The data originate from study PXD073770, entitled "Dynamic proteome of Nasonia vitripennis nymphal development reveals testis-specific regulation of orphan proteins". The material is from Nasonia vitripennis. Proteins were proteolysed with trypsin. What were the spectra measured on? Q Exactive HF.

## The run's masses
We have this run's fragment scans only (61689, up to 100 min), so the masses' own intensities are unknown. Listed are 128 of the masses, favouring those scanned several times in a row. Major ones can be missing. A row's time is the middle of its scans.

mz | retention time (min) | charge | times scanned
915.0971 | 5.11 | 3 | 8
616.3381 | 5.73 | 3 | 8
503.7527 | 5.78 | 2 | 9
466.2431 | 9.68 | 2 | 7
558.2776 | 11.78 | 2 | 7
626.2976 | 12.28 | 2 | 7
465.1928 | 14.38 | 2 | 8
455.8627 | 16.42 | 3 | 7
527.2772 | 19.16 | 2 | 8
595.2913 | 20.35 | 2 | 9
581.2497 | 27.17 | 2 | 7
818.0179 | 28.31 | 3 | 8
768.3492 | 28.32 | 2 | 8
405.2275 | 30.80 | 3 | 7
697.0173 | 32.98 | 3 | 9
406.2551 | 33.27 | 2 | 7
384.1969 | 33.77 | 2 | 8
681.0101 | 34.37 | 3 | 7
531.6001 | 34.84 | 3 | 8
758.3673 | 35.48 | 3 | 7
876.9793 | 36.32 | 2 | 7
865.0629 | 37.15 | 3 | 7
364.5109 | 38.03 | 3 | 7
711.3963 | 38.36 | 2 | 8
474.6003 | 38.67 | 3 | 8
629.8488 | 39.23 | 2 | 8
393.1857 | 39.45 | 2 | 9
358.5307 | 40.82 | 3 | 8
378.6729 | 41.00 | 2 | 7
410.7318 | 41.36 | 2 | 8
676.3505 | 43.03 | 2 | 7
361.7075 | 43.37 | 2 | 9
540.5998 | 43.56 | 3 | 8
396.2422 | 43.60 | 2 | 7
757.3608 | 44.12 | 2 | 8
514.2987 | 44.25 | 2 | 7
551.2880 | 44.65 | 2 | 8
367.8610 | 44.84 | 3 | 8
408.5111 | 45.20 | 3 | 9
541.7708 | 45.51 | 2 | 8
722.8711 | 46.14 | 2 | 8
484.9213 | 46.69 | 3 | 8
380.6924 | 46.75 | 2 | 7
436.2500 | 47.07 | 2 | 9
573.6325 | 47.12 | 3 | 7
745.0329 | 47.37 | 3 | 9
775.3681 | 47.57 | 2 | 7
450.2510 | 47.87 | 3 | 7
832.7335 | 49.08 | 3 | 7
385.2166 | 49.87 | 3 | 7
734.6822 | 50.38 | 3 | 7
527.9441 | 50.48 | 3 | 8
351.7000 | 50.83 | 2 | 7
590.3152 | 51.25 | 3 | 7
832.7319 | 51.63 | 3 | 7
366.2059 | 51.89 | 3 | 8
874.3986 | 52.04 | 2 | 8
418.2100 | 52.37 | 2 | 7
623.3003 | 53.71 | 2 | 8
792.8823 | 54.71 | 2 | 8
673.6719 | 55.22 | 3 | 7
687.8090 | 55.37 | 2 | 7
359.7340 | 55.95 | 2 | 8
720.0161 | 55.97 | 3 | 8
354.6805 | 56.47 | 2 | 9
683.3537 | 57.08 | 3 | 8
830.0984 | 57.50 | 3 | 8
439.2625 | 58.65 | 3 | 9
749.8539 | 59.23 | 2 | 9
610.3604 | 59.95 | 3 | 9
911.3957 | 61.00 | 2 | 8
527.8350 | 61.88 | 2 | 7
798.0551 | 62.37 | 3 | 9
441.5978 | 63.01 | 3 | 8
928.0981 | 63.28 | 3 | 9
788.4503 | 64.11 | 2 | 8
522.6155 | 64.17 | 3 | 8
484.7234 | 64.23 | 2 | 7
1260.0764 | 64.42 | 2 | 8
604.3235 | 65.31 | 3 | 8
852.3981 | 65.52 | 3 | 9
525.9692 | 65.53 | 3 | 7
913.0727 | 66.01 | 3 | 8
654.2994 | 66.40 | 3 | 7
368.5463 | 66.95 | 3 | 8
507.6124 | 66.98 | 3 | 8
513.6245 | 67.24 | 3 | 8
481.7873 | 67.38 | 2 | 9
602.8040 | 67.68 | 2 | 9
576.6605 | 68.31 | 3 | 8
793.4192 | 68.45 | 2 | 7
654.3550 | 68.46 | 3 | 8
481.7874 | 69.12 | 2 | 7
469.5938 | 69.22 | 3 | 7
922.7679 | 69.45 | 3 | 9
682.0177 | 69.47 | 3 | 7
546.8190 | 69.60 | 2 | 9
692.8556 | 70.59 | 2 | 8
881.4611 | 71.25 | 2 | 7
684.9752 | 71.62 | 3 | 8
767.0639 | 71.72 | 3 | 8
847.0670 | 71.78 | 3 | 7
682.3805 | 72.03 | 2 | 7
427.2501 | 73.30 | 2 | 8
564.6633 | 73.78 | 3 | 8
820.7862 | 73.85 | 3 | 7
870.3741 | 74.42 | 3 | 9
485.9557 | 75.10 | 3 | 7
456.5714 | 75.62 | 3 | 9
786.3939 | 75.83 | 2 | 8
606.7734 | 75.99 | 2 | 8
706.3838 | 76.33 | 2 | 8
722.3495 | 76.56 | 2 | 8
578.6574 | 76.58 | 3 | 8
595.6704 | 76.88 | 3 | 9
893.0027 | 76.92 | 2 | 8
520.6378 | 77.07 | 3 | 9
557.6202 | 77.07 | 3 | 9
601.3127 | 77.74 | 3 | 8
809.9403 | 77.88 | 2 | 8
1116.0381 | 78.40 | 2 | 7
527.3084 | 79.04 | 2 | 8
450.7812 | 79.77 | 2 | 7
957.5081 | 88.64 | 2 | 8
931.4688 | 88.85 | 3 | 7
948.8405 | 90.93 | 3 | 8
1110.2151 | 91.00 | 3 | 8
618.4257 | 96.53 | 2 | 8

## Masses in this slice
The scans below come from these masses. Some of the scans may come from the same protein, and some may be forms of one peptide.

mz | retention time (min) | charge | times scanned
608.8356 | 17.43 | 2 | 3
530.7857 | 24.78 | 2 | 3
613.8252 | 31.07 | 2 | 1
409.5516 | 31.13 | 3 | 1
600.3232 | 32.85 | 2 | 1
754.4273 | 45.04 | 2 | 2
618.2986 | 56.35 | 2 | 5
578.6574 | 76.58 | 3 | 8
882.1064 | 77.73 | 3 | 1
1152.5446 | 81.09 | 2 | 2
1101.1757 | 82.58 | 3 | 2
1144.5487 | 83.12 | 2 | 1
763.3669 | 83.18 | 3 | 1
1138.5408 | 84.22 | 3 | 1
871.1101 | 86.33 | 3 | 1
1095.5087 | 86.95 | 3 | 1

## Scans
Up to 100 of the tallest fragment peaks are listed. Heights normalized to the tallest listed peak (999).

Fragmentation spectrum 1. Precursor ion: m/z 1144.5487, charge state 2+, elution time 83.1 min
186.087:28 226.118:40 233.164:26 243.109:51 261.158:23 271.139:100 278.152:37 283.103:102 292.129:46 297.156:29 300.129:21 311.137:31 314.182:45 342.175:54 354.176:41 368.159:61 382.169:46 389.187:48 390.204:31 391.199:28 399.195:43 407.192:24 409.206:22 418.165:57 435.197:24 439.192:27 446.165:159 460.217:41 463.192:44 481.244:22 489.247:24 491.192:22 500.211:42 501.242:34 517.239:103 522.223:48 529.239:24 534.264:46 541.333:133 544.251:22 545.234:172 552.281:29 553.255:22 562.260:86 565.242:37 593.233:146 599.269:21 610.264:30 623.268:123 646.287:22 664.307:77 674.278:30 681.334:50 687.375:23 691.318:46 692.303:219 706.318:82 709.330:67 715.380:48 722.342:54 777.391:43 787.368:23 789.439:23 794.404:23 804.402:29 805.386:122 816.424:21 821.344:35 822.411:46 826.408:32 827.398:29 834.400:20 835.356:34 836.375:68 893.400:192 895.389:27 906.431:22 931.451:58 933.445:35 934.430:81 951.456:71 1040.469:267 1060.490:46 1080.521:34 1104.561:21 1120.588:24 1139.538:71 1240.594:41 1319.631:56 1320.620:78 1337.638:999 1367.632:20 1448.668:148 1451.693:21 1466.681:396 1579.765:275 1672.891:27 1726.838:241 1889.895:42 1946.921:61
Sequence: VGNAGYFIEPTVFGNVTDEMK
Est. probability: 99%
Source protein: Aldehyde dehydrogenase domain-containing protein (A0A7M7QWC3)
Interpreted peaks: y12 = 1337.638, y13 = 1466.681, y14 = 1579.765, y9 = 1040.469, y15 = 1726.838, b7-NH3 = 692.303, y8 = 893.400, b6-NH3 = 545.234, y13-H2O = 1448.668, y5 = 623.268, b8-NH3 = 805.386, b3 = 271.139, b6 = 562.260, b9-NH3 = 934.430, y12-NH3 = 1320.620, b9 = 951.456, y10 = 1139.538, y7 = 836.375, b7 = 709.330, int(GYF) = 368.159, y17 = 1946.921, y12-H2O = 1319.631, b4 = 342.175, y6 = 722.342, int(GNA) = 243.109, a7 = 681.334, y4 = 522.223, y3-H2O = 389.187, b8 = 822.411, a6 = 534.264, b5-NH3 = 382.169, b7-H2O = 691.318, int(AGY) = 292.129, a4 = 314.182, b5 = 399.195, y16 = 1889.895, y11 = 1240.594, y2 = 278.152, b9-H2O = 933.445, int(FIE) = 390.204, int(YF) = 311.137, b8-H2O = 804.402, int(NA) = 186.087, int(FI-CO) = 233.164, y3 = 407.192, int(FI) = 261.158, b6-H2O = 544.251, int(GYFI) = 481.244, int(GNAG) = 300.129

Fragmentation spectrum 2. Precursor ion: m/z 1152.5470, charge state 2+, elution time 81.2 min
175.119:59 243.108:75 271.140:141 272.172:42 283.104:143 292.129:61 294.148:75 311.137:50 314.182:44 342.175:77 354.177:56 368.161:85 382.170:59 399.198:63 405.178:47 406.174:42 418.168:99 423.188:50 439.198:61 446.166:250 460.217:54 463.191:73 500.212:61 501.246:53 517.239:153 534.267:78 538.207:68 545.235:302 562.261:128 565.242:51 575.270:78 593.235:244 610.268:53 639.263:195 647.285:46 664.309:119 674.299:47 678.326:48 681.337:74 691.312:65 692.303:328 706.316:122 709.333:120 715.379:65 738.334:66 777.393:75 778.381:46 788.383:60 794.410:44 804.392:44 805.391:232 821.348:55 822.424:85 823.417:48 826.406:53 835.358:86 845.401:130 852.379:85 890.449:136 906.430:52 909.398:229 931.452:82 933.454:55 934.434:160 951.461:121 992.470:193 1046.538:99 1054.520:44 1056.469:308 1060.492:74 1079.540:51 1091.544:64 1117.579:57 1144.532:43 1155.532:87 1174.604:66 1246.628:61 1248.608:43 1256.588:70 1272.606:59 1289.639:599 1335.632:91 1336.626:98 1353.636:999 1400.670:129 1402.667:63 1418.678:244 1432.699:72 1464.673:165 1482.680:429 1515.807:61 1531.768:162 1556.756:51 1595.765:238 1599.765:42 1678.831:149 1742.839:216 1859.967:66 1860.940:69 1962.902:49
Relative to scan 1, the neutral mass is about 16.00 Da heavier. The peaks in common include that scan's b3, b4, b5, b6, b7, b8 and b9. Moved by the same mass: that scan's y2 to 294.148, y3 to 423.188, y5 to 639.263, y6 to 738.334, y7 to 852.379.
Sequence: VGNAGYFIEPTVFGNVTDEM(+15.99)K
Est. probability: 99%
Source protein: Aldehyde dehydrogenase domain-containing protein (A0A7M7QWC3)
Interpreted peaks: y12 = 1353.636, y12-CH4SO = 1289.639, y13 = 1482.680, b7-NH3 = 692.303, y9 = 1056.469, b6-NH3 = 545.235, y13-CH4SO = 1418.678, y14 = 1595.765, b8-NH3 = 805.391, y8 = 909.398, y15 = 1742.839, y5 = 639.263, y9-CH4SO = 992.470, y13-H2O = 1464.673, y14-CH4SO = 1531.768, b9-NH3 = 934.434, y15-CH4SO = 1678.831, b3 = 271.140, y8-CH4SO = 845.401, b6 = 562.261, b9 = 951.461, b7 = 709.333, y12-NH3 = 1336.626, y12-H2O = 1335.632, y10 = 1155.532, y7-NH3 = 835.358, b8 = 822.424, int(GYF) = 368.161, y7 = 852.379, y5-CH4SO = 575.270, a6 = 534.267, b4 = 342.175, y2 = 294.148, int(GNA) = 243.108, a7 = 681.337, y11 = 1256.588, y6 = 738.334, b7-H2O = 691.312, b5 = 399.198, int(AGY) = 292.129, int(AGYF) = 439.198, y7-CH4SO = 788.383, b5-NH3 = 382.170, b9-H2O = 933.454, y3 = 423.188, int(YF) = 311.137, y17 = 1962.902, y3-H2O = 405.178, b8-H2O = 804.392, a4 = 314.182, b12 = 1248.608, int(NAGY) = 406.174

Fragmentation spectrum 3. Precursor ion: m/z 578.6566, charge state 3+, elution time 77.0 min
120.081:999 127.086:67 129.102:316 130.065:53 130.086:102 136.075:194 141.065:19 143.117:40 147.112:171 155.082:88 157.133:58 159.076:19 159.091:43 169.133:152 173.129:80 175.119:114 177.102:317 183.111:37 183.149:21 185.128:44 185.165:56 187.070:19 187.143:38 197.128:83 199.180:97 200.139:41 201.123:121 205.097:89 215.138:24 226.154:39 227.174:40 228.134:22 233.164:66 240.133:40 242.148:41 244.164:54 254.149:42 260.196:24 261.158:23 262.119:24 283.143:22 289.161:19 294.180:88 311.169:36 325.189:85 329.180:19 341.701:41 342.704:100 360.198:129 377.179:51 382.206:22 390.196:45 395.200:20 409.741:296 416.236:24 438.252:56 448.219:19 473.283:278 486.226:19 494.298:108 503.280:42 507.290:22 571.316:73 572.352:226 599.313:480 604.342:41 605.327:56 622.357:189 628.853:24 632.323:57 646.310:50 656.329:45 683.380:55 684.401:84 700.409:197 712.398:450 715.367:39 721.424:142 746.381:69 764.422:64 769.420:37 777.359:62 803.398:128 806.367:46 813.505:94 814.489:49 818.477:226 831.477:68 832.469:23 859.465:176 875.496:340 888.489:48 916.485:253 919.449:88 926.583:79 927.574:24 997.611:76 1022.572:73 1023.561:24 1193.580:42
Sequence: IAREEIFGPVQSIFK
Est. probability: 99%
Source protein: Aldehyde dehydrogenase domain-containing protein (A0A7M7QWC3)
Interpreted peaks: Imm-F = 120.081, b5 = 599.313, b6 = 712.398, y8 = 875.496, int(FG-CO) = 177.102, y1-H2O = 129.102, y7^2 = 409.741, b8 = 916.485, y7 = 818.477, y5 = 622.357, b7 = 859.465, y1 = 147.112, int(PV-CO) = 169.133, y6 = 721.424, int(SI) = 201.123, y4 = 494.298, y1-NH3 = 130.086, int(FG) = 205.097, y2 = 294.180, int(GP) = 155.082, int(PVQ) = 325.189, a6 = 684.401, int(PV) = 197.128, int(SI-CO) = 173.129, a5 = 571.316, y9 = 1022.572, int(GP-CO) = 127.086, int(IF-CO) = 233.164, a2 = 157.133, y8^2 = 438.252, y5-NH3 = 605.327, a8 = 888.489, b2 = 185.128, int(GPV) = 254.149, int(VQ-CO) = 200.139, y5-H2O = 604.342, int(SI-H2O) = 183.111, int(QSI-H2O) = 311.169, int(IF) = 261.158, int(GPVQ) = 382.206, int(VQ) = 228.134, int(AREE) = 486.226, int(QSI) = 329.180

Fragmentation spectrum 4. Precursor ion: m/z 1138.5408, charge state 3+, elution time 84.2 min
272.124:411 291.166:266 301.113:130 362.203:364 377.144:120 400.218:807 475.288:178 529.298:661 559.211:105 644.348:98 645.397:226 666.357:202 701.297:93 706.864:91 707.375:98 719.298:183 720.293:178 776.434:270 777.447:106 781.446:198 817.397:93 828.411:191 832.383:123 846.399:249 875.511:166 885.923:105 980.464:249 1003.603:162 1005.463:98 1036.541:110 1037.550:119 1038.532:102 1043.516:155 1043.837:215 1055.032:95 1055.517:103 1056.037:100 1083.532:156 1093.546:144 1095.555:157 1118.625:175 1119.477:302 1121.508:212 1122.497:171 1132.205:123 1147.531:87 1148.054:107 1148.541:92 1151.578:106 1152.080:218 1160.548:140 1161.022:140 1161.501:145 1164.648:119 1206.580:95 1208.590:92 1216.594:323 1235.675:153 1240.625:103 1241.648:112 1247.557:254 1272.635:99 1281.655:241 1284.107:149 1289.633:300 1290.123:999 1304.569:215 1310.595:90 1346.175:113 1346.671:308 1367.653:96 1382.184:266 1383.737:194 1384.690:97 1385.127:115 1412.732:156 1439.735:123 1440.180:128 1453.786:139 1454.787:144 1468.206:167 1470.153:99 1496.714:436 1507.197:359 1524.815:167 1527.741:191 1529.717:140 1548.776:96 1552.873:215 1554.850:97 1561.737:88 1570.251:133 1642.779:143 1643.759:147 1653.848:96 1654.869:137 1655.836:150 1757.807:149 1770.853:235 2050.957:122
Sequence: KVGDPFSDGTDQGPQIDQDMYDKVMGLIASGK with an M+1 precursor
Est. probability: 99%
Source protein: Aldehyde dehydrogenase domain-containing protein (A0A7M7QWC3)
Interpreted peaks: b4 = 400.218, int(VGD) = 272.124, y4 = 362.203, y28^2 = 1507.197, b11 = 1119.477, y8 = 776.434, y3 = 291.166, b12 = 1247.557, b8 = 846.399, y16 = 1770.853, y7 = 645.397, b13 = 1304.569, y14 = 1527.741, y15^2 = 828.411, y5 = 475.288, y11 = 1118.625, y9 = 875.511, y10 = 1003.603, y20^2 = 1083.532, y13 = 1412.732, y15 = 1655.836, b17 = 1757.807, y24^2 = 1284.107, b16 = 1642.779, b15 = 1529.717, int(DQG) = 301.113, precursor-H2O^3 = 1132.205, y26^2 = 1385.127, y16^2 = 885.923, b6 = 644.348, y19^2 = 1055.032, y13^2 = 706.864, b24-NH3^2 = 1310.595, b29^2 = 1561.737

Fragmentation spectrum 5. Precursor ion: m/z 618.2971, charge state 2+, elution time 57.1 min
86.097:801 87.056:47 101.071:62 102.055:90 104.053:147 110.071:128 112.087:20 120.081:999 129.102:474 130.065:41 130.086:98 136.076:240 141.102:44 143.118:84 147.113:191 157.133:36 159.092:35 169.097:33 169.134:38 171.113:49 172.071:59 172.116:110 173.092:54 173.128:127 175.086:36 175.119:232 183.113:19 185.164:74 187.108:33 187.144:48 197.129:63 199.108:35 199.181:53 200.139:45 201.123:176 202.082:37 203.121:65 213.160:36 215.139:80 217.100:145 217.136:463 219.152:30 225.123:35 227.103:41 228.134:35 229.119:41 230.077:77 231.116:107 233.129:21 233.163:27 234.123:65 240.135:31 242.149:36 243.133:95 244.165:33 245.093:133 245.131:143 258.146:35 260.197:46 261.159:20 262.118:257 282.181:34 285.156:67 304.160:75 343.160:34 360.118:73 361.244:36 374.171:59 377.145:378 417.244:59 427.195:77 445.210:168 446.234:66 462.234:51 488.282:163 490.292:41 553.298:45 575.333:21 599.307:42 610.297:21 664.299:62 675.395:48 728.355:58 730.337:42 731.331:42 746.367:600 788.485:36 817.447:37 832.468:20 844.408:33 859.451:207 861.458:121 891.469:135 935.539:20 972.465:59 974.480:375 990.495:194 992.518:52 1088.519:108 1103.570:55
Sequence: FNDIEEAIER
Est. probability: 99%
Source protein: Aldehyde dehydrogenase domain-containing protein (A0A7M7QWC3)
Interpreted peaks: Imm-F = 120.081, Imm-L/I = 86.097, y6 = 746.367, b3 = 377.145, y8 = 974.480, b2 = 262.118, y1 = 175.119, y7 = 859.451, int(DI-CO) = 201.123, y4 = 488.282, b2-NH3 = 245.093, y9 = 1088.519, int(IE) = 243.133, Imm-E = 102.055, int(IE-CO) = 215.139, int(ND) = 230.077, y2 = 304.160, b3-NH3 = 360.118, a2 = 234.123, y3 = 417.244, y6-H2O = 728.355, Imm-N = 87.056, int(DI) = 229.119, int(ND-CO) = 202.082, int(IE-H2O) = 225.123, int(NDI) = 343.160, Imm-R-NH3 = 112.087

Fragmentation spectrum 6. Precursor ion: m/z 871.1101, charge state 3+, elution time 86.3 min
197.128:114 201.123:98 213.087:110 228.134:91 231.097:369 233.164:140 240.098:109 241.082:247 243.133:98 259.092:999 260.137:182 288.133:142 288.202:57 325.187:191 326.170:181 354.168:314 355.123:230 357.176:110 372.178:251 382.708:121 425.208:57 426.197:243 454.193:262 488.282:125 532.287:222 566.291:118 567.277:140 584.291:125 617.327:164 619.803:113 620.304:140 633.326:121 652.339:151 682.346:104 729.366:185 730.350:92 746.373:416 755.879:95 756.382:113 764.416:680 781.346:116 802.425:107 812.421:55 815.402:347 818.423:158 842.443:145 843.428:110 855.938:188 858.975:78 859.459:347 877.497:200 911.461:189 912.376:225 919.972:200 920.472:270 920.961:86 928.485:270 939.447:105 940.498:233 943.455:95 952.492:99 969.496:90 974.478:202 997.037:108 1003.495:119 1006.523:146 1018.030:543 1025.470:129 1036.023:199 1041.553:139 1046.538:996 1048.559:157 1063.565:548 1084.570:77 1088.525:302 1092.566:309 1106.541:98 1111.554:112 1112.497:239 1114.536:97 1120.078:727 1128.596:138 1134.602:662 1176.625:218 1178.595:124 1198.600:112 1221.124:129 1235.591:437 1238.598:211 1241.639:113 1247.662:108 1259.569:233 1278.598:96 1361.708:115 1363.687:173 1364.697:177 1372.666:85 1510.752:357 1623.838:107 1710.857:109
Sequence: EEIFGPVQSIFKFNDIEEAIER with an M+1 precursor
Est. probability: 99%
Source protein: Aldehyde dehydrogenase domain-containing protein (A0A7M7QWC3)
Interpreted peaks: b2 = 259.092, y18^2 = 1046.538, y19^2 = 1120.078, y17^2 = 1018.030, y10 = 1235.591, y6 = 746.373, a2 = 231.097, y12 = 1510.752, y7 = 859.459, b3-H2O = 354.168, y9 = 1088.525, y15^2 iso1 = 920.472, b3 = 372.178, b2-H2O = 241.082, y20^2 = 1176.625, y8 = 974.478, y15^2 = 919.972, int(PVQ) = 325.187, y15-NH3^2 = 911.461, y14^2 = 855.938, y11 iso1 = 1364.697, y11 = 1363.687, y5 = 617.327, y4 = 488.282, int(PV) = 197.128, y12^2 iso1 = 756.382, y19-NH3^2 = 1111.554, y14 = 1710.857, y13 = 1623.838, y11^2 = 682.346, int(SI) = 201.123, int(EI) = 243.133, y12^2 = 755.879, int(VQ) = 228.134, y16^2 = 969.496, y13^2 = 812.421

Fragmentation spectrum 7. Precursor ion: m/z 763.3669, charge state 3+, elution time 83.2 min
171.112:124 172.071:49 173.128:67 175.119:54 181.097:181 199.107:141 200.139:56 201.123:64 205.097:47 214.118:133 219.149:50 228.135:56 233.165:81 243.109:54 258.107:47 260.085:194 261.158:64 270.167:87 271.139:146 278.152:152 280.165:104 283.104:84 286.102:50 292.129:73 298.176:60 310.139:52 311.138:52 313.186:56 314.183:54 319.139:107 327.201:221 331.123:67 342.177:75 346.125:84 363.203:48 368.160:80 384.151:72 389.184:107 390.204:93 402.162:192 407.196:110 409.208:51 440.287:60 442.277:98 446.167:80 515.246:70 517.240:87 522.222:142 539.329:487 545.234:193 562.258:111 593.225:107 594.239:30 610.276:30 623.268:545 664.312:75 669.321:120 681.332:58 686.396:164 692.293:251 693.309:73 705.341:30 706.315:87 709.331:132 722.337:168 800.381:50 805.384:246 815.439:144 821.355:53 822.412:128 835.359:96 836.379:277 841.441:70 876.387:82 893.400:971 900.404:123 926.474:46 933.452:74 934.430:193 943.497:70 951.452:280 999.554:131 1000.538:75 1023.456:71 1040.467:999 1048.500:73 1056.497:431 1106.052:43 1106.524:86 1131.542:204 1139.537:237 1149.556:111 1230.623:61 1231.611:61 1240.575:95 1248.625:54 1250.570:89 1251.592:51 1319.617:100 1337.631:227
Same neutral mass as scan 1, in a different charge state and at about the same time. Recurring here: scan 1's y5, y6, y7, y8, y9, y10, y11 and y12.
Sequence: VGNAGYFIEPTVFGNVTDEMK
Est. probability: 99%
Source protein: Aldehyde dehydrogenase domain-containing protein (A0A7M7QWC3)
Interpreted peaks: y9 = 1040.467, y8 = 893.400, y5 = 623.268, b9 = 951.452, y7 = 836.379, b7-NH3 = 692.293, b8-NH3 = 805.384, y10 = 1139.537, y12 = 1337.631, b11-H2O = 1131.542, b9-NH3 = 934.430, b6-NH3 = 545.234, int(PT-H2O) = 181.097, y6 = 722.337, y2 = 278.152, b3 = 271.139, y4 = 522.222, int(PT) = 199.107, int(NV) = 214.118, b7 = 709.331, b8 = 822.412, int(PT-CO) = 171.112, y12^2 = 669.321, b6 = 562.258, b11 = 1149.556, y3 = 407.196, y3-H2O = 389.184, int(FGN) = 319.139, int(PTV-H2O) = 280.165, y12-H2O = 1319.617, y11 = 1240.575, int(TDE) = 346.125, y8-NH3 = 876.387, int(FI-CO) = 233.165, int(GYF) = 368.160, b4 = 342.177, b9-H2O = 933.452, int(AGY) = 292.129, b10 = 1048.500, y9-NH3 = 1023.456, int(TV-CO) = 173.128, int(FI) = 261.158, int(TV) = 201.123, b12-NH3 = 1231.611, b12-H2O = 1230.623, int(PTV) = 298.176, a7 = 681.332, int(GNA) = 243.109, b12 = 1248.625, a4 = 314.183, int(YF) = 311.138, int(GN) = 172.071, int(FG) = 205.097

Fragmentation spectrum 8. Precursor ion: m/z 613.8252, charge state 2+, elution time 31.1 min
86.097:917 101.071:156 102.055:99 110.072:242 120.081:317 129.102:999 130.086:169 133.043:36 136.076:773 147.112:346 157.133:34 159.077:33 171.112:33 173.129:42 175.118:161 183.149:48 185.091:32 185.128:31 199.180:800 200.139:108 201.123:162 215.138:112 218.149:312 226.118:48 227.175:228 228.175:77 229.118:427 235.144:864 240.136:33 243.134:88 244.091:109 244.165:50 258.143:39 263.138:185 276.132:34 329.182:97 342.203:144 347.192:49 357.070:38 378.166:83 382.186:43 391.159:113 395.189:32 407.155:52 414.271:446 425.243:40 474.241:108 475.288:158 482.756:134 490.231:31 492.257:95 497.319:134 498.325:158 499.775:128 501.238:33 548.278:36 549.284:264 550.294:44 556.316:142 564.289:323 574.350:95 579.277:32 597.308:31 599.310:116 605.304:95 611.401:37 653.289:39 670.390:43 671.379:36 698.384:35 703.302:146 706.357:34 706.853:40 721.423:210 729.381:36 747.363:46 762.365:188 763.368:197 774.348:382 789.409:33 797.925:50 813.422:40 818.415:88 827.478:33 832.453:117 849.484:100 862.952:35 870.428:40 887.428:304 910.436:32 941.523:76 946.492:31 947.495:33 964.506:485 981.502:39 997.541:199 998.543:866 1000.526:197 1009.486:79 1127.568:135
Sequence: VYDQFVKEAK
Est. probability: 99%
Source protein: Aldehyde dehydrogenase domain-containing protein (A0A7M7QWC3)
Interpreted peaks: y1-H2O = 129.102, a2 = 235.144, Imm-Y = 136.076, y8 = 964.506, y1 = 147.112, y9^2 = 564.289, Imm-F = 120.081, y2 = 218.149, y6 = 721.423, b2 = 263.138, y1-NH3 = 130.086, y2-NH3 = 201.123, y4 = 475.288, Imm-Q = 101.071, y9 = 1127.568, y8^2 = 482.756, y7-NH3 = 832.453, int(DQF) = 391.159, y2-H2O = 200.139, y8-NH3^2 = 474.241, y7 = 849.484, Imm-E = 102.055, y3-H2O = 329.182, precursor-NH3^2 = 605.304, y5 = 574.350, b3 = 378.166, b8 = 1009.486, int(YDQ) = 407.155, y3 = 347.192, y7^2 = 425.243, a8 = 981.502, b5 = 653.289, y8-H2O iso1 = 947.495, y8-H2O = 946.492, int(DQFV) = 490.231

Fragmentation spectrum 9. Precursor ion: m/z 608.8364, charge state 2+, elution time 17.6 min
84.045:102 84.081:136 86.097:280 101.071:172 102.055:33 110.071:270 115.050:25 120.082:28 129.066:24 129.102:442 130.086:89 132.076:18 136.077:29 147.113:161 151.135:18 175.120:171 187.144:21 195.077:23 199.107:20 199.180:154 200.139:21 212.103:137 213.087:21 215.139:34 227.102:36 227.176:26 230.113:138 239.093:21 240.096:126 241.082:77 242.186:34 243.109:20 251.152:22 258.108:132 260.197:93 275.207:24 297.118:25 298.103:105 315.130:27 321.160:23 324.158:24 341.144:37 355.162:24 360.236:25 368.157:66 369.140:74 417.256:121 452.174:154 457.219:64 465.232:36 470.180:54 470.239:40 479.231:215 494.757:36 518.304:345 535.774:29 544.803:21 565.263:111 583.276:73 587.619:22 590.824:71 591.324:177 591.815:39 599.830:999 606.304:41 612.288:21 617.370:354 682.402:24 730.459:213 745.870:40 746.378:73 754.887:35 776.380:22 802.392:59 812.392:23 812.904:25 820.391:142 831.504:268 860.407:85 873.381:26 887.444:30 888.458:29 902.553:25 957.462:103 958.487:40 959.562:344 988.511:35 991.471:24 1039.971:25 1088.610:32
Sequence: QEGATLVTGGKR
Est. probability: 99%
Source protein: Aldehyde dehydrogenase domain-containing protein (A0A7M7QWC3)
Interpreted peaks: precursor-H2O^2 = 599.830, y6 = 617.370, y5 = 518.304, y10 = 959.562, Imm-L/I = 86.097, y8 = 831.504, y7 = 730.459, a1 = 101.071, y1 = 175.120, a2 = 230.113, Imm-K-NH3 = 84.081, b2 = 258.108, b2-H2O = 240.096, y4 = 417.256, b3-NH3 = 298.103, Imm-E-H2O = 84.045, b2-NH3 = 241.082, b4-NH3 = 369.140, b6-NH3 = 583.276, b4-H2O = 368.157, b5-NH3 = 470.180, int(TL) = 215.139, Imm-E = 102.055, y11 = 1088.610, b3 = 315.130, int(GG) = 115.050, b3-H2O = 297.118, y3 = 360.236, y9 = 902.553, int(GA) = 129.066, int(TL-CO) = 187.144, y11^2 = 544.803

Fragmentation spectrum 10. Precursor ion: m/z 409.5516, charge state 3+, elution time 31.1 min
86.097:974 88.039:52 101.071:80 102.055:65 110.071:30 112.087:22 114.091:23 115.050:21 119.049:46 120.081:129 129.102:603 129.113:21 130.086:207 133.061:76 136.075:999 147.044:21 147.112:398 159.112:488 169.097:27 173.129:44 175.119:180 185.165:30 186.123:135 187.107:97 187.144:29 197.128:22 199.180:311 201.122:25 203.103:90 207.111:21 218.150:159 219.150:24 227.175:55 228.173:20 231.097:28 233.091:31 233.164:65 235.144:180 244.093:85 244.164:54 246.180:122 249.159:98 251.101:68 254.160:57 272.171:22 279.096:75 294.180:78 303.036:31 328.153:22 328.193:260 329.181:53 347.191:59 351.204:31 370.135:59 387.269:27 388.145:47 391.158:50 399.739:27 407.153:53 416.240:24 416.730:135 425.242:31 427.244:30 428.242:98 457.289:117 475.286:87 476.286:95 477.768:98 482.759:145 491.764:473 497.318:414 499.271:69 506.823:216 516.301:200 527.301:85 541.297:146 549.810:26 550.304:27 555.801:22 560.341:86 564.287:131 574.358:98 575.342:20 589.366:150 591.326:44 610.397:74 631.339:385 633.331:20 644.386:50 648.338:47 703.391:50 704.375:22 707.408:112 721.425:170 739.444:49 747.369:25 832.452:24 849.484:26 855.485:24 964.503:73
Same neutral mass as scan 8, in a different charge state and at about the same time. The peaks in common include scan 8's y4, y5, y6, y7, y7^2, y8, y8^2 and y9^2.
Sequence: VYDQFVKEAK
Est. probability: 99%
Source protein: Aldehyde dehydrogenase domain-containing protein (A0A7M7QWC3)
Interpreted peaks: Imm-Y = 136.075, y1-H2O = 129.102, y1 = 147.112, y1-NH3 = 130.086, a2 = 235.144, y6 = 721.425, y2 = 218.150, y8^2 = 482.759, y7-NH3^2 = 416.730, y9^2 = 564.287, Imm-F = 120.081, y5 = 574.358, y4 = 475.286, Imm-Q = 101.071, y8 = 964.503, Imm-E = 102.055, y3 = 347.191, y3-H2O = 329.181, int(YDQ) = 407.153, Imm-D = 88.039, int(DQF) = 391.158, y7^2 = 425.242, y7 = 849.484, y2-NH3 = 201.122, y7-H2O^2 = 416.240, y7-NH3 = 832.452

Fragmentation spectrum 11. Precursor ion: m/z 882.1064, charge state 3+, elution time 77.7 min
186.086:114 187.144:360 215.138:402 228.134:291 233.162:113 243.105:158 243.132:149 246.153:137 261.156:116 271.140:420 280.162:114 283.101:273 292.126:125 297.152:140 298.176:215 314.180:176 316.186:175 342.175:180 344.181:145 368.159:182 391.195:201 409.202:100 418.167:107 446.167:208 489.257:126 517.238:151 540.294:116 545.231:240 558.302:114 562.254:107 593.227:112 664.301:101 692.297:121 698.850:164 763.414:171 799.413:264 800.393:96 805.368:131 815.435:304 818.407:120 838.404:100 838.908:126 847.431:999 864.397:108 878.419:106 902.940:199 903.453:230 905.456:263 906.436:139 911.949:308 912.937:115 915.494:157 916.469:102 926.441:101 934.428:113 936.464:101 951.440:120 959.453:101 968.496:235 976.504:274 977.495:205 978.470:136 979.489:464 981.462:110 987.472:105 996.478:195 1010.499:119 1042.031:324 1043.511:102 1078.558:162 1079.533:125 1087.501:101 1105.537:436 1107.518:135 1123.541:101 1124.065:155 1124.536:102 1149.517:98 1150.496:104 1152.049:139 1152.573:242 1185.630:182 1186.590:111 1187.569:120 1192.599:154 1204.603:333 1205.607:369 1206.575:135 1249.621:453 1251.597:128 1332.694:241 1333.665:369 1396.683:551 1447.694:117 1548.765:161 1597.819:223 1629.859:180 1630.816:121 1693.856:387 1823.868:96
Against scan 2, this peptide measures about 340.22 Da heavier. Shared peaks include scan 2's b3, b4, b6 and b9. Shifted by that mass: that scan's y3 to 763.414 (y6 here), y5 to 979.489 (y8 here), y6 to 1078.558 (y9 here), y7 to 1192.599 (y10 here), y8 to 1249.621 (y11 here).
Sequence: VGNAGYFIEPTVFGNVTDEM(+15.99)KIAR
Est. probability: 99%
Source protein: Aldehyde dehydrogenase domain-containing protein (A0A7M7QWC3)
Interpreted peaks: y15^2 = 847.431, y12 = 1396.683, y8 = 979.489, y11 = 1249.621, b3 = 271.140, y15 = 1693.856, y18^2 = 1042.031, y16^2 = 911.949, y15-CH4SO^2 = 815.435, y12-CH4SO = 1332.694, b6-NH3 = 545.231, y17^2 = 968.496, y16-NH3^2 = 903.453, int(PTV) = 298.176, y16-H2O^2 = 902.940, int(GYF) = 368.159, b4 = 342.175, y15-CH4SO = 1629.859, a4 = 314.180, y6 = 763.414, y12^2 = 698.850, y9 = 1078.558, b15-H2O = 1548.765, y8-CH4SO = 915.494, y10 = 1192.599, y2 = 246.153, y15-NH3^2 = 838.908, b7-NH3 = 692.297, y21^2 = 1187.569, b9 = 951.440, b9-NH3 = 934.428, b6 = 562.254, y19^2 = 1123.541

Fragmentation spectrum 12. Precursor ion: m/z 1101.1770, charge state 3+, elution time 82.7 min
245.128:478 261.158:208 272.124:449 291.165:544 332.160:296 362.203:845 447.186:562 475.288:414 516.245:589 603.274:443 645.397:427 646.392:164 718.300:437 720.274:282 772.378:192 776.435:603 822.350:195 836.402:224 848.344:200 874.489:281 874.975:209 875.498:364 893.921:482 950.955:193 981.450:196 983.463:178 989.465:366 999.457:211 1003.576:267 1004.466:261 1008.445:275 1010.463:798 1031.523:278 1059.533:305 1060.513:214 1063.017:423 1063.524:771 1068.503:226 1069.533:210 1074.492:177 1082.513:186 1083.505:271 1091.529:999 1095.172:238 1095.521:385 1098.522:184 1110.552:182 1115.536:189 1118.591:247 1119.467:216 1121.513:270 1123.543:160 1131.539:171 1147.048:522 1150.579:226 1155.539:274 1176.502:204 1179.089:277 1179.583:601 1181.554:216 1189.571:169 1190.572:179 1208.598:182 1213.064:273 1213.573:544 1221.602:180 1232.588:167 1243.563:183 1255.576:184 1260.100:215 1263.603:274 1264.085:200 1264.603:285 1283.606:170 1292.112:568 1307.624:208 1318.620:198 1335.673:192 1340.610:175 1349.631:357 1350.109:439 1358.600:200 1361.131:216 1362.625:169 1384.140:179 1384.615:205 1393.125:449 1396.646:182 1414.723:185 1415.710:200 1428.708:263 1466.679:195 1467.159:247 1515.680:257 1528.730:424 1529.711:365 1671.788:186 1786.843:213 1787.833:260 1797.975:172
Sequence: VGDPFSDGTDQGPQIDQDM(+15.99)YDKVMGLIASGK with an M+1 precursor
Est. probability: 99%
Source protein: Aldehyde dehydrogenase domain-containing protein (A0A7M7QWC3)
Interpreted peaks: y20^2 = 1091.529, y4 = 362.203, y28^3 = 1010.463, y19^2 iso1 = 1063.524, y8 = 776.435, b5 = 516.245, y24^2 = 1292.112, int(DPFS) = 447.186, y22^2 iso1 = 1213.573, y3 = 291.165, y21-NH3^2 = 1147.048, y16^2 = 893.921, int(PF) = 245.128, y26^2 = 1393.125, b3 = 272.124, b6 = 603.274, b7 = 718.300, y7 = 645.397, y19^2 = 1063.017, y5 = 475.288, y9 = 875.498, y25^2 = 1349.631, y20-CH4SO^2 = 1059.533, int(PFS) = 332.160, y23^2 = 1263.603, y21^2 = 1155.539, y22^2 = 1213.064, y13 = 1428.708, y16 iso1 = 1787.833, precursor-NH3^3 = 1095.172, y15^2 = 836.402, b11 = 1119.467, y26-CH4SO^2 = 1361.131, y24-CH4SO^2 = 1260.100, y16 = 1786.843, y26-NH3^2 = 1384.615, b12 = 1176.502, y27^2 = 1466.679, y14^2 = 772.378, y15 = 1671.788, y20-H2O^2 = 1082.513, y26-H2O^2 = 1384.140, y25-H2O^2 = 1340.610, y24-NH3^2 = 1283.606

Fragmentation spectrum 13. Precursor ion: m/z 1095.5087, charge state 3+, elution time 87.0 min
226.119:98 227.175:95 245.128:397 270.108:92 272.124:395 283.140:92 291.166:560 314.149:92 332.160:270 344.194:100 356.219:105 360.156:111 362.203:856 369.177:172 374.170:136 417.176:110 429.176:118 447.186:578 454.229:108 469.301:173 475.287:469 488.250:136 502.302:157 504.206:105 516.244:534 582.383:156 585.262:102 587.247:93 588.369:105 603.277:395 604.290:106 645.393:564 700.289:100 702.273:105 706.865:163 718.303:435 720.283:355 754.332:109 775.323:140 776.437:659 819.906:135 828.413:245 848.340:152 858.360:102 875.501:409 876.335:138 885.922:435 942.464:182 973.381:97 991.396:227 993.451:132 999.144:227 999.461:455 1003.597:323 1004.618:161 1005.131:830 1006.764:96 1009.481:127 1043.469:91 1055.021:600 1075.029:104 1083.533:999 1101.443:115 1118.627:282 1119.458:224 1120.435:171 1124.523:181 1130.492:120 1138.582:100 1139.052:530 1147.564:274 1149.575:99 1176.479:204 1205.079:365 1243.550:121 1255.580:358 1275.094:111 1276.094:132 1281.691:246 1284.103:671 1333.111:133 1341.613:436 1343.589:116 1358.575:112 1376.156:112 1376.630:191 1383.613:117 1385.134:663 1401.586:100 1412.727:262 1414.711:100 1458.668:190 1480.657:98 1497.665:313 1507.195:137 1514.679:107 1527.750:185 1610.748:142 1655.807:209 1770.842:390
Sequence: VGDPFSDGTDQGPQIDQDMYDKVMGLIASGK
Est. probability: 99%
Source protein: Aldehyde dehydrogenase domain-containing protein (A0A7M7QWC3)
Interpreted peaks: y20^2 = 1083.533, y4 = 362.203, y28^3 = 1005.131, y24^2 = 1284.103, y26^2 = 1385.134, y8 = 776.437, y19^2 = 1055.021, int(DPFS) = 447.186, y7 = 645.393, y3 = 291.166, b5 = 516.244, y21-NH3^2 = 1139.052, y5 = 475.287, y25^2 = 1341.613, y16^2 = 885.922, b7 = 718.303, y9 = 875.501, int(PF) = 245.128, b6 = 603.277, b3 = 272.124, y16 = 1770.842, y22^2 = 1205.079, y10 = 1003.597, b28^2 = 1497.665, y11 = 1118.627, y21^2 = 1147.564, int(PFS) = 332.160, y13 = 1412.727, y12 = 1281.691, y15^2 = 828.413, b10 = 991.396, b11 = 1119.458, y15 = 1655.807, b12 = 1176.479, y26-NH3^2 = 1376.630, y27^2 = 1458.668, y14 = 1527.750, y17^2 = 942.464, b4 = 369.177, y13^2 = 706.865, y10^2 = 502.302, b8 = 775.323, y28^2 = 1507.195, a5 = 488.250, y15-NH3^2 = 819.906, y25-NH3^2 = 1333.111, b11-H2O = 1101.443, y24-H2O^2 = 1275.094, int(DPF) = 360.156, int(GDPF) = 417.176, int(PQID) = 454.229, b15 = 1514.679, y6 = 588.369, int(PFSDG) = 504.206, y20-NH3^2 = 1075.029, b6-H2O = 585.262, b9-H2O = 858.360, b14 = 1401.586, y4-H2O = 344.194, b7-H2O = 700.289, int(PQ) = 226.119, b10-H2O = 973.381, int(LI) = 227.175, int(PFS-H2O) = 314.149, int(GDP) = 270.108, int(QGP) = 283.140

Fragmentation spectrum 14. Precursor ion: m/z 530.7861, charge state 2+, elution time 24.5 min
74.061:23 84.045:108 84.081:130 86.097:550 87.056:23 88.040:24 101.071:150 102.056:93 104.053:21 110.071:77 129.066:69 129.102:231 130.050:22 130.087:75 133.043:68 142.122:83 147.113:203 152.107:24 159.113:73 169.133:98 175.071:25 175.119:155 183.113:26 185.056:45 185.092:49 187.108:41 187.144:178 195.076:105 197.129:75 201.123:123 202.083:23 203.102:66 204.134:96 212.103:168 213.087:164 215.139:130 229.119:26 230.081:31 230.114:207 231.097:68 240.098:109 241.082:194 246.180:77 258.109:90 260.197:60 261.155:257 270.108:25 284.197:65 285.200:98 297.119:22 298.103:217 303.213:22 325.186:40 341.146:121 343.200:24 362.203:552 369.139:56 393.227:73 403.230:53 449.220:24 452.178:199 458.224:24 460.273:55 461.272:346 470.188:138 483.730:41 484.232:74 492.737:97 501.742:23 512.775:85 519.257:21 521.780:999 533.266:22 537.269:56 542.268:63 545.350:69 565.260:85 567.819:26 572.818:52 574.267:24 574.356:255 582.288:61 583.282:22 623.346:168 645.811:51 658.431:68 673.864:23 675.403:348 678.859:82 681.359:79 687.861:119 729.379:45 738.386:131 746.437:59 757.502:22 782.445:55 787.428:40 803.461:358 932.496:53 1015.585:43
Against scan 9, the neutral mass is about 156.10 Da lighter. Shared peaks include scan 9's b2. Moved by the same mass: scan 9's y3 to 204.134 (y2 here), y4 to 261.155 (y3 here), y5 to 362.203 (y4 here), y6 to 461.272 (y5 here), y7 to 574.356 (y6 here).
Sequence: QEGATLVTGGK
Est. probability: 99%
Source protein: Aldehyde dehydrogenase domain-containing protein (A0A7M7QWC3)
Interpreted peaks: precursor-H2O^2 = 521.780, y4 = 362.203, Imm-L/I = 86.097, y9 = 803.461, y7 = 675.403, y5 = 461.272, y3 = 261.155, y6 = 574.356, y1-H2O = 129.102, b3-NH3 = 298.103, a2 = 230.114, y1 = 147.113, b2-NH3 = 241.082, int(TL-CO) = 187.144, a1 = 101.071, b5-NH3 = 470.188, int(TL) = 215.139, Imm-K-NH3 = 84.081, int(VT) = 201.123, b2-H2O = 240.098, Imm-E-H2O = 84.045, y2 = 204.134, Imm-E = 102.056, b2 = 258.109, b7-H2O = 681.359, y1-NH3 = 130.087, int(TL-H2O) = 197.129, y9-H2O^2 = 393.227, int(GA) = 129.066, b6-H2O = 582.288, y8 = 746.437, b4-NH3 = 369.139, y10 = 932.496, y2-NH3 = 187.108, int(VT-H2O) = 183.113, int(GATL) = 343.200, Imm-T = 74.061, b3-H2O = 297.119

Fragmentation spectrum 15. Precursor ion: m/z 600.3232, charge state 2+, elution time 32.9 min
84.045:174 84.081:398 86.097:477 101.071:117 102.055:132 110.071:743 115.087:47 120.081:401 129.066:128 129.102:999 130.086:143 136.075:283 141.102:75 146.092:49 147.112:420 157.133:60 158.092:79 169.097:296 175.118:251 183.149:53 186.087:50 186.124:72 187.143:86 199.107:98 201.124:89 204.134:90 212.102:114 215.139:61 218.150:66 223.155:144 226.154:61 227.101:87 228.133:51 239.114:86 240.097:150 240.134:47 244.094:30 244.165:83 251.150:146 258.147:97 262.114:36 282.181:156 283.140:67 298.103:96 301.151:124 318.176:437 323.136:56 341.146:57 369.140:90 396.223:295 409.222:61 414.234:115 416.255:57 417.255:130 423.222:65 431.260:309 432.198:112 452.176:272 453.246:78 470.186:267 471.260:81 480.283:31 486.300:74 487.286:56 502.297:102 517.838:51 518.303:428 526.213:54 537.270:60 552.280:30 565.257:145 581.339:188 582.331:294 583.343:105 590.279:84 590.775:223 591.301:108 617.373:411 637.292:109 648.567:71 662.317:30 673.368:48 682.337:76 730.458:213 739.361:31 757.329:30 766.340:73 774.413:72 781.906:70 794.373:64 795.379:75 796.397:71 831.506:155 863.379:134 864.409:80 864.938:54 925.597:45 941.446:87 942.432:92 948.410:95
Compared with scan 9, this peptide measures about 17.03 Da lighter. Shared peaks include scan 9's y1, y4, y5, y6, y7 and y8. Shifted by that mass: that scan's b3 to 298.103.
Sequence: (-17.03)-QEGATLVTGGKR
Est. probability: 99%
Source protein: Aldehyde dehydrogenase domain-containing protein (A0A7M7QWC3)
Interpreted peaks: Imm-L/I = 86.097, y5 = 518.303, y6 = 617.373, Imm-K-NH3 = 84.081, b5-H2O = 452.176, b5 = 470.186, y1 = 175.118, y7 = 730.458, a1 = 84.045, y8 = 831.506, b6-H2O = 565.257, Imm-E = 102.055, y4 = 417.255, Imm-Q = 101.071, int(VTG) = 258.147, b3 = 298.103, b4 = 369.140, y1-NH3 = 158.092, b7 = 682.337, a4 = 341.146, y8^2 = 416.255, int(VTG-H2O) = 240.134, y10^2 = 480.283

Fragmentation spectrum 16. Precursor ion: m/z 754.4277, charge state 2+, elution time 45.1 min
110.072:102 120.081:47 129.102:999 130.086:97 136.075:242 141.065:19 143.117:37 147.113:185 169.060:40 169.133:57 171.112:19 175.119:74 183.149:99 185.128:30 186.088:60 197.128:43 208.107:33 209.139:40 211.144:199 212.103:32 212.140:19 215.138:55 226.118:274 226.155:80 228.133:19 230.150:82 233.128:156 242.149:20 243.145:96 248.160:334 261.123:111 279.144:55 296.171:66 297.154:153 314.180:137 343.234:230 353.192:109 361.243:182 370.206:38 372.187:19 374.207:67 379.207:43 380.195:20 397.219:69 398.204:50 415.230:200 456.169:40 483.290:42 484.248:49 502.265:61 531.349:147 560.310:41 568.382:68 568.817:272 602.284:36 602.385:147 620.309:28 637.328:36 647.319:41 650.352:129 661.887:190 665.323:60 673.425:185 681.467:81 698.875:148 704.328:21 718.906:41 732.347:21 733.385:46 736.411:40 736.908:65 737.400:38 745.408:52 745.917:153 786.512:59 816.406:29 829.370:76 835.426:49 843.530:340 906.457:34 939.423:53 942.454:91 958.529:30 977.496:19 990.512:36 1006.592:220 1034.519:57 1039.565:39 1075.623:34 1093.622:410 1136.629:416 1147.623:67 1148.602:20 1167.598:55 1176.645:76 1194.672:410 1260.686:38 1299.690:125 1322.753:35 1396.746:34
Sequence: ANKTSYGLAAGIITK
Est. probability: 99%
Source protein: Aldehyde dehydrogenase domain-containing protein (A0A7M7QWC3)
Interpreted peaks: y1-H2O = 129.102, y11 = 1093.622, y12 = 1194.672, y9 = 843.530, y2 = 248.160, Imm-Y = 136.075, y3-H2O = 343.234, y10 = 1006.592, b4 = 415.230, y13^2 = 661.887, y1 = 147.113, y7 = 673.425, y3 = 361.243, b3-NH3 = 297.154, precursor-NH3^2 = 745.917, y5 = 531.349, y6 = 602.385, b3 = 314.180, y1-NH3 = 130.086, int(NK) = 243.145, y2-H2O = 230.150, y12-H2O = 1176.645, b4-H2O = 397.219, b12 = 1147.623, b3-H2O = 296.171, b5 = 502.265, b2 = 186.088, b6 = 665.323, y8 = 786.512, b11 = 1034.519, int(IT) = 215.138, precursor-H2O^2 = 745.408, b4-NH3 = 398.204, b8 = 835.426, b5-H2O = 484.248, int(IT-H2O) = 197.128, b6-H2O = 647.319, y14^2 = 718.906, b2-NH3 = 169.060, b13 = 1260.686, int(GL-CO) = 143.117, a6 = 637.328, y13 = 1322.753, y11-H2O = 1075.623, b9 = 906.457, int(LA) = 185.128, b7-H2O = 704.328, int(GLA) = 242.149, b10 = 977.496, int(GL) = 171.112

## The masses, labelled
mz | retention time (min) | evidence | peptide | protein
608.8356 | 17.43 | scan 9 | QEGATLVTGGKR | Aldehyde dehydrogenase domain-containing protein (A0A7M7QWC3)
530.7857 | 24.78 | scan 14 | QEGATLVTGGK | Aldehyde dehydrogenase domain-containing protein (A0A7M7QWC3)
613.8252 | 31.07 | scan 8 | VYDQFVKEAK | Aldehyde dehydrogenase domain-containing protein (A0A7M7QWC3)
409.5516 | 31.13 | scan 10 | VYDQFVKEAK | Aldehyde dehydrogenase domain-containing protein (A0A7M7QWC3)
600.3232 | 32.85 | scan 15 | (-17.03)-QEGATLVTGGKR | Aldehyde dehydrogenase domain-containing protein (A0A7M7QWC3)
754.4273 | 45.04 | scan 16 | ANKTSYGLAAGIITK | Aldehyde dehydrogenase domain-containing protein (A0A7M7QWC3)
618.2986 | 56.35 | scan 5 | FNDIEEAIER | Aldehyde dehydrogenase domain-containing protein (A0A7M7QWC3)
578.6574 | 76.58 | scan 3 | IAREEIFGPVQSIFK | Aldehyde dehydrogenase domain-containing protein (A0A7M7QWC3)
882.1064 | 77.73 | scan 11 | VGNAGYFIEPTVFGNVTDEM(+15.99)KIAR | Aldehyde dehydrogenase domain-containing protein (A0A7M7QWC3)
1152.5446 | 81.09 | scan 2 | VGNAGYFIEPTVFGNVTDEM(+15.99)K | Aldehyde dehydrogenase domain-containing protein (A0A7M7QWC3)
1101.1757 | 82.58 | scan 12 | VGDPFSDGTDQGPQIDQDM(+15.99)YDKVMGLIASGK with an M+1 precursor | Aldehyde dehydrogenase domain-containing protein (A0A7M7QWC3)
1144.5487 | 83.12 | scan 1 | VGNAGYFIEPTVFGNVTDEMK | Aldehyde dehydrogenase domain-containing protein (A0A7M7QWC3)
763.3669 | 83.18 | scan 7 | VGNAGYFIEPTVFGNVTDEMK | Aldehyde dehydrogenase domain-containing protein (A0A7M7QWC3)
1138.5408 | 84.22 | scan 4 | KVGDPFSDGTDQGPQIDQDMYDKVMGLIASGK with an M+1 precursor | Aldehyde dehydrogenase domain-containing protein (A0A7M7QWC3)
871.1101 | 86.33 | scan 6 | EEIFGPVQSIFKFNDIEEAIER with an M+1 precursor | Aldehyde dehydrogenase domain-containing protein (A0A7M7QWC3)
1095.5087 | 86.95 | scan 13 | VGDPFSDGTDQGPQIDQDMYDKVMGLIASGK | Aldehyde dehydrogenase domain-containing protein (A0A7M7QWC3)

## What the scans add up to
- Scans 1, 2, 3, 4, 5, 6, 7, 8, 9, 10, 11, 12, 13, 14, 15 and 16: 11 peptides of Aldehyde dehydrogenase domain-containing protein (A0A7M7QWC3). These scans cover residues 304-313 and 320-424 of its 487 residues.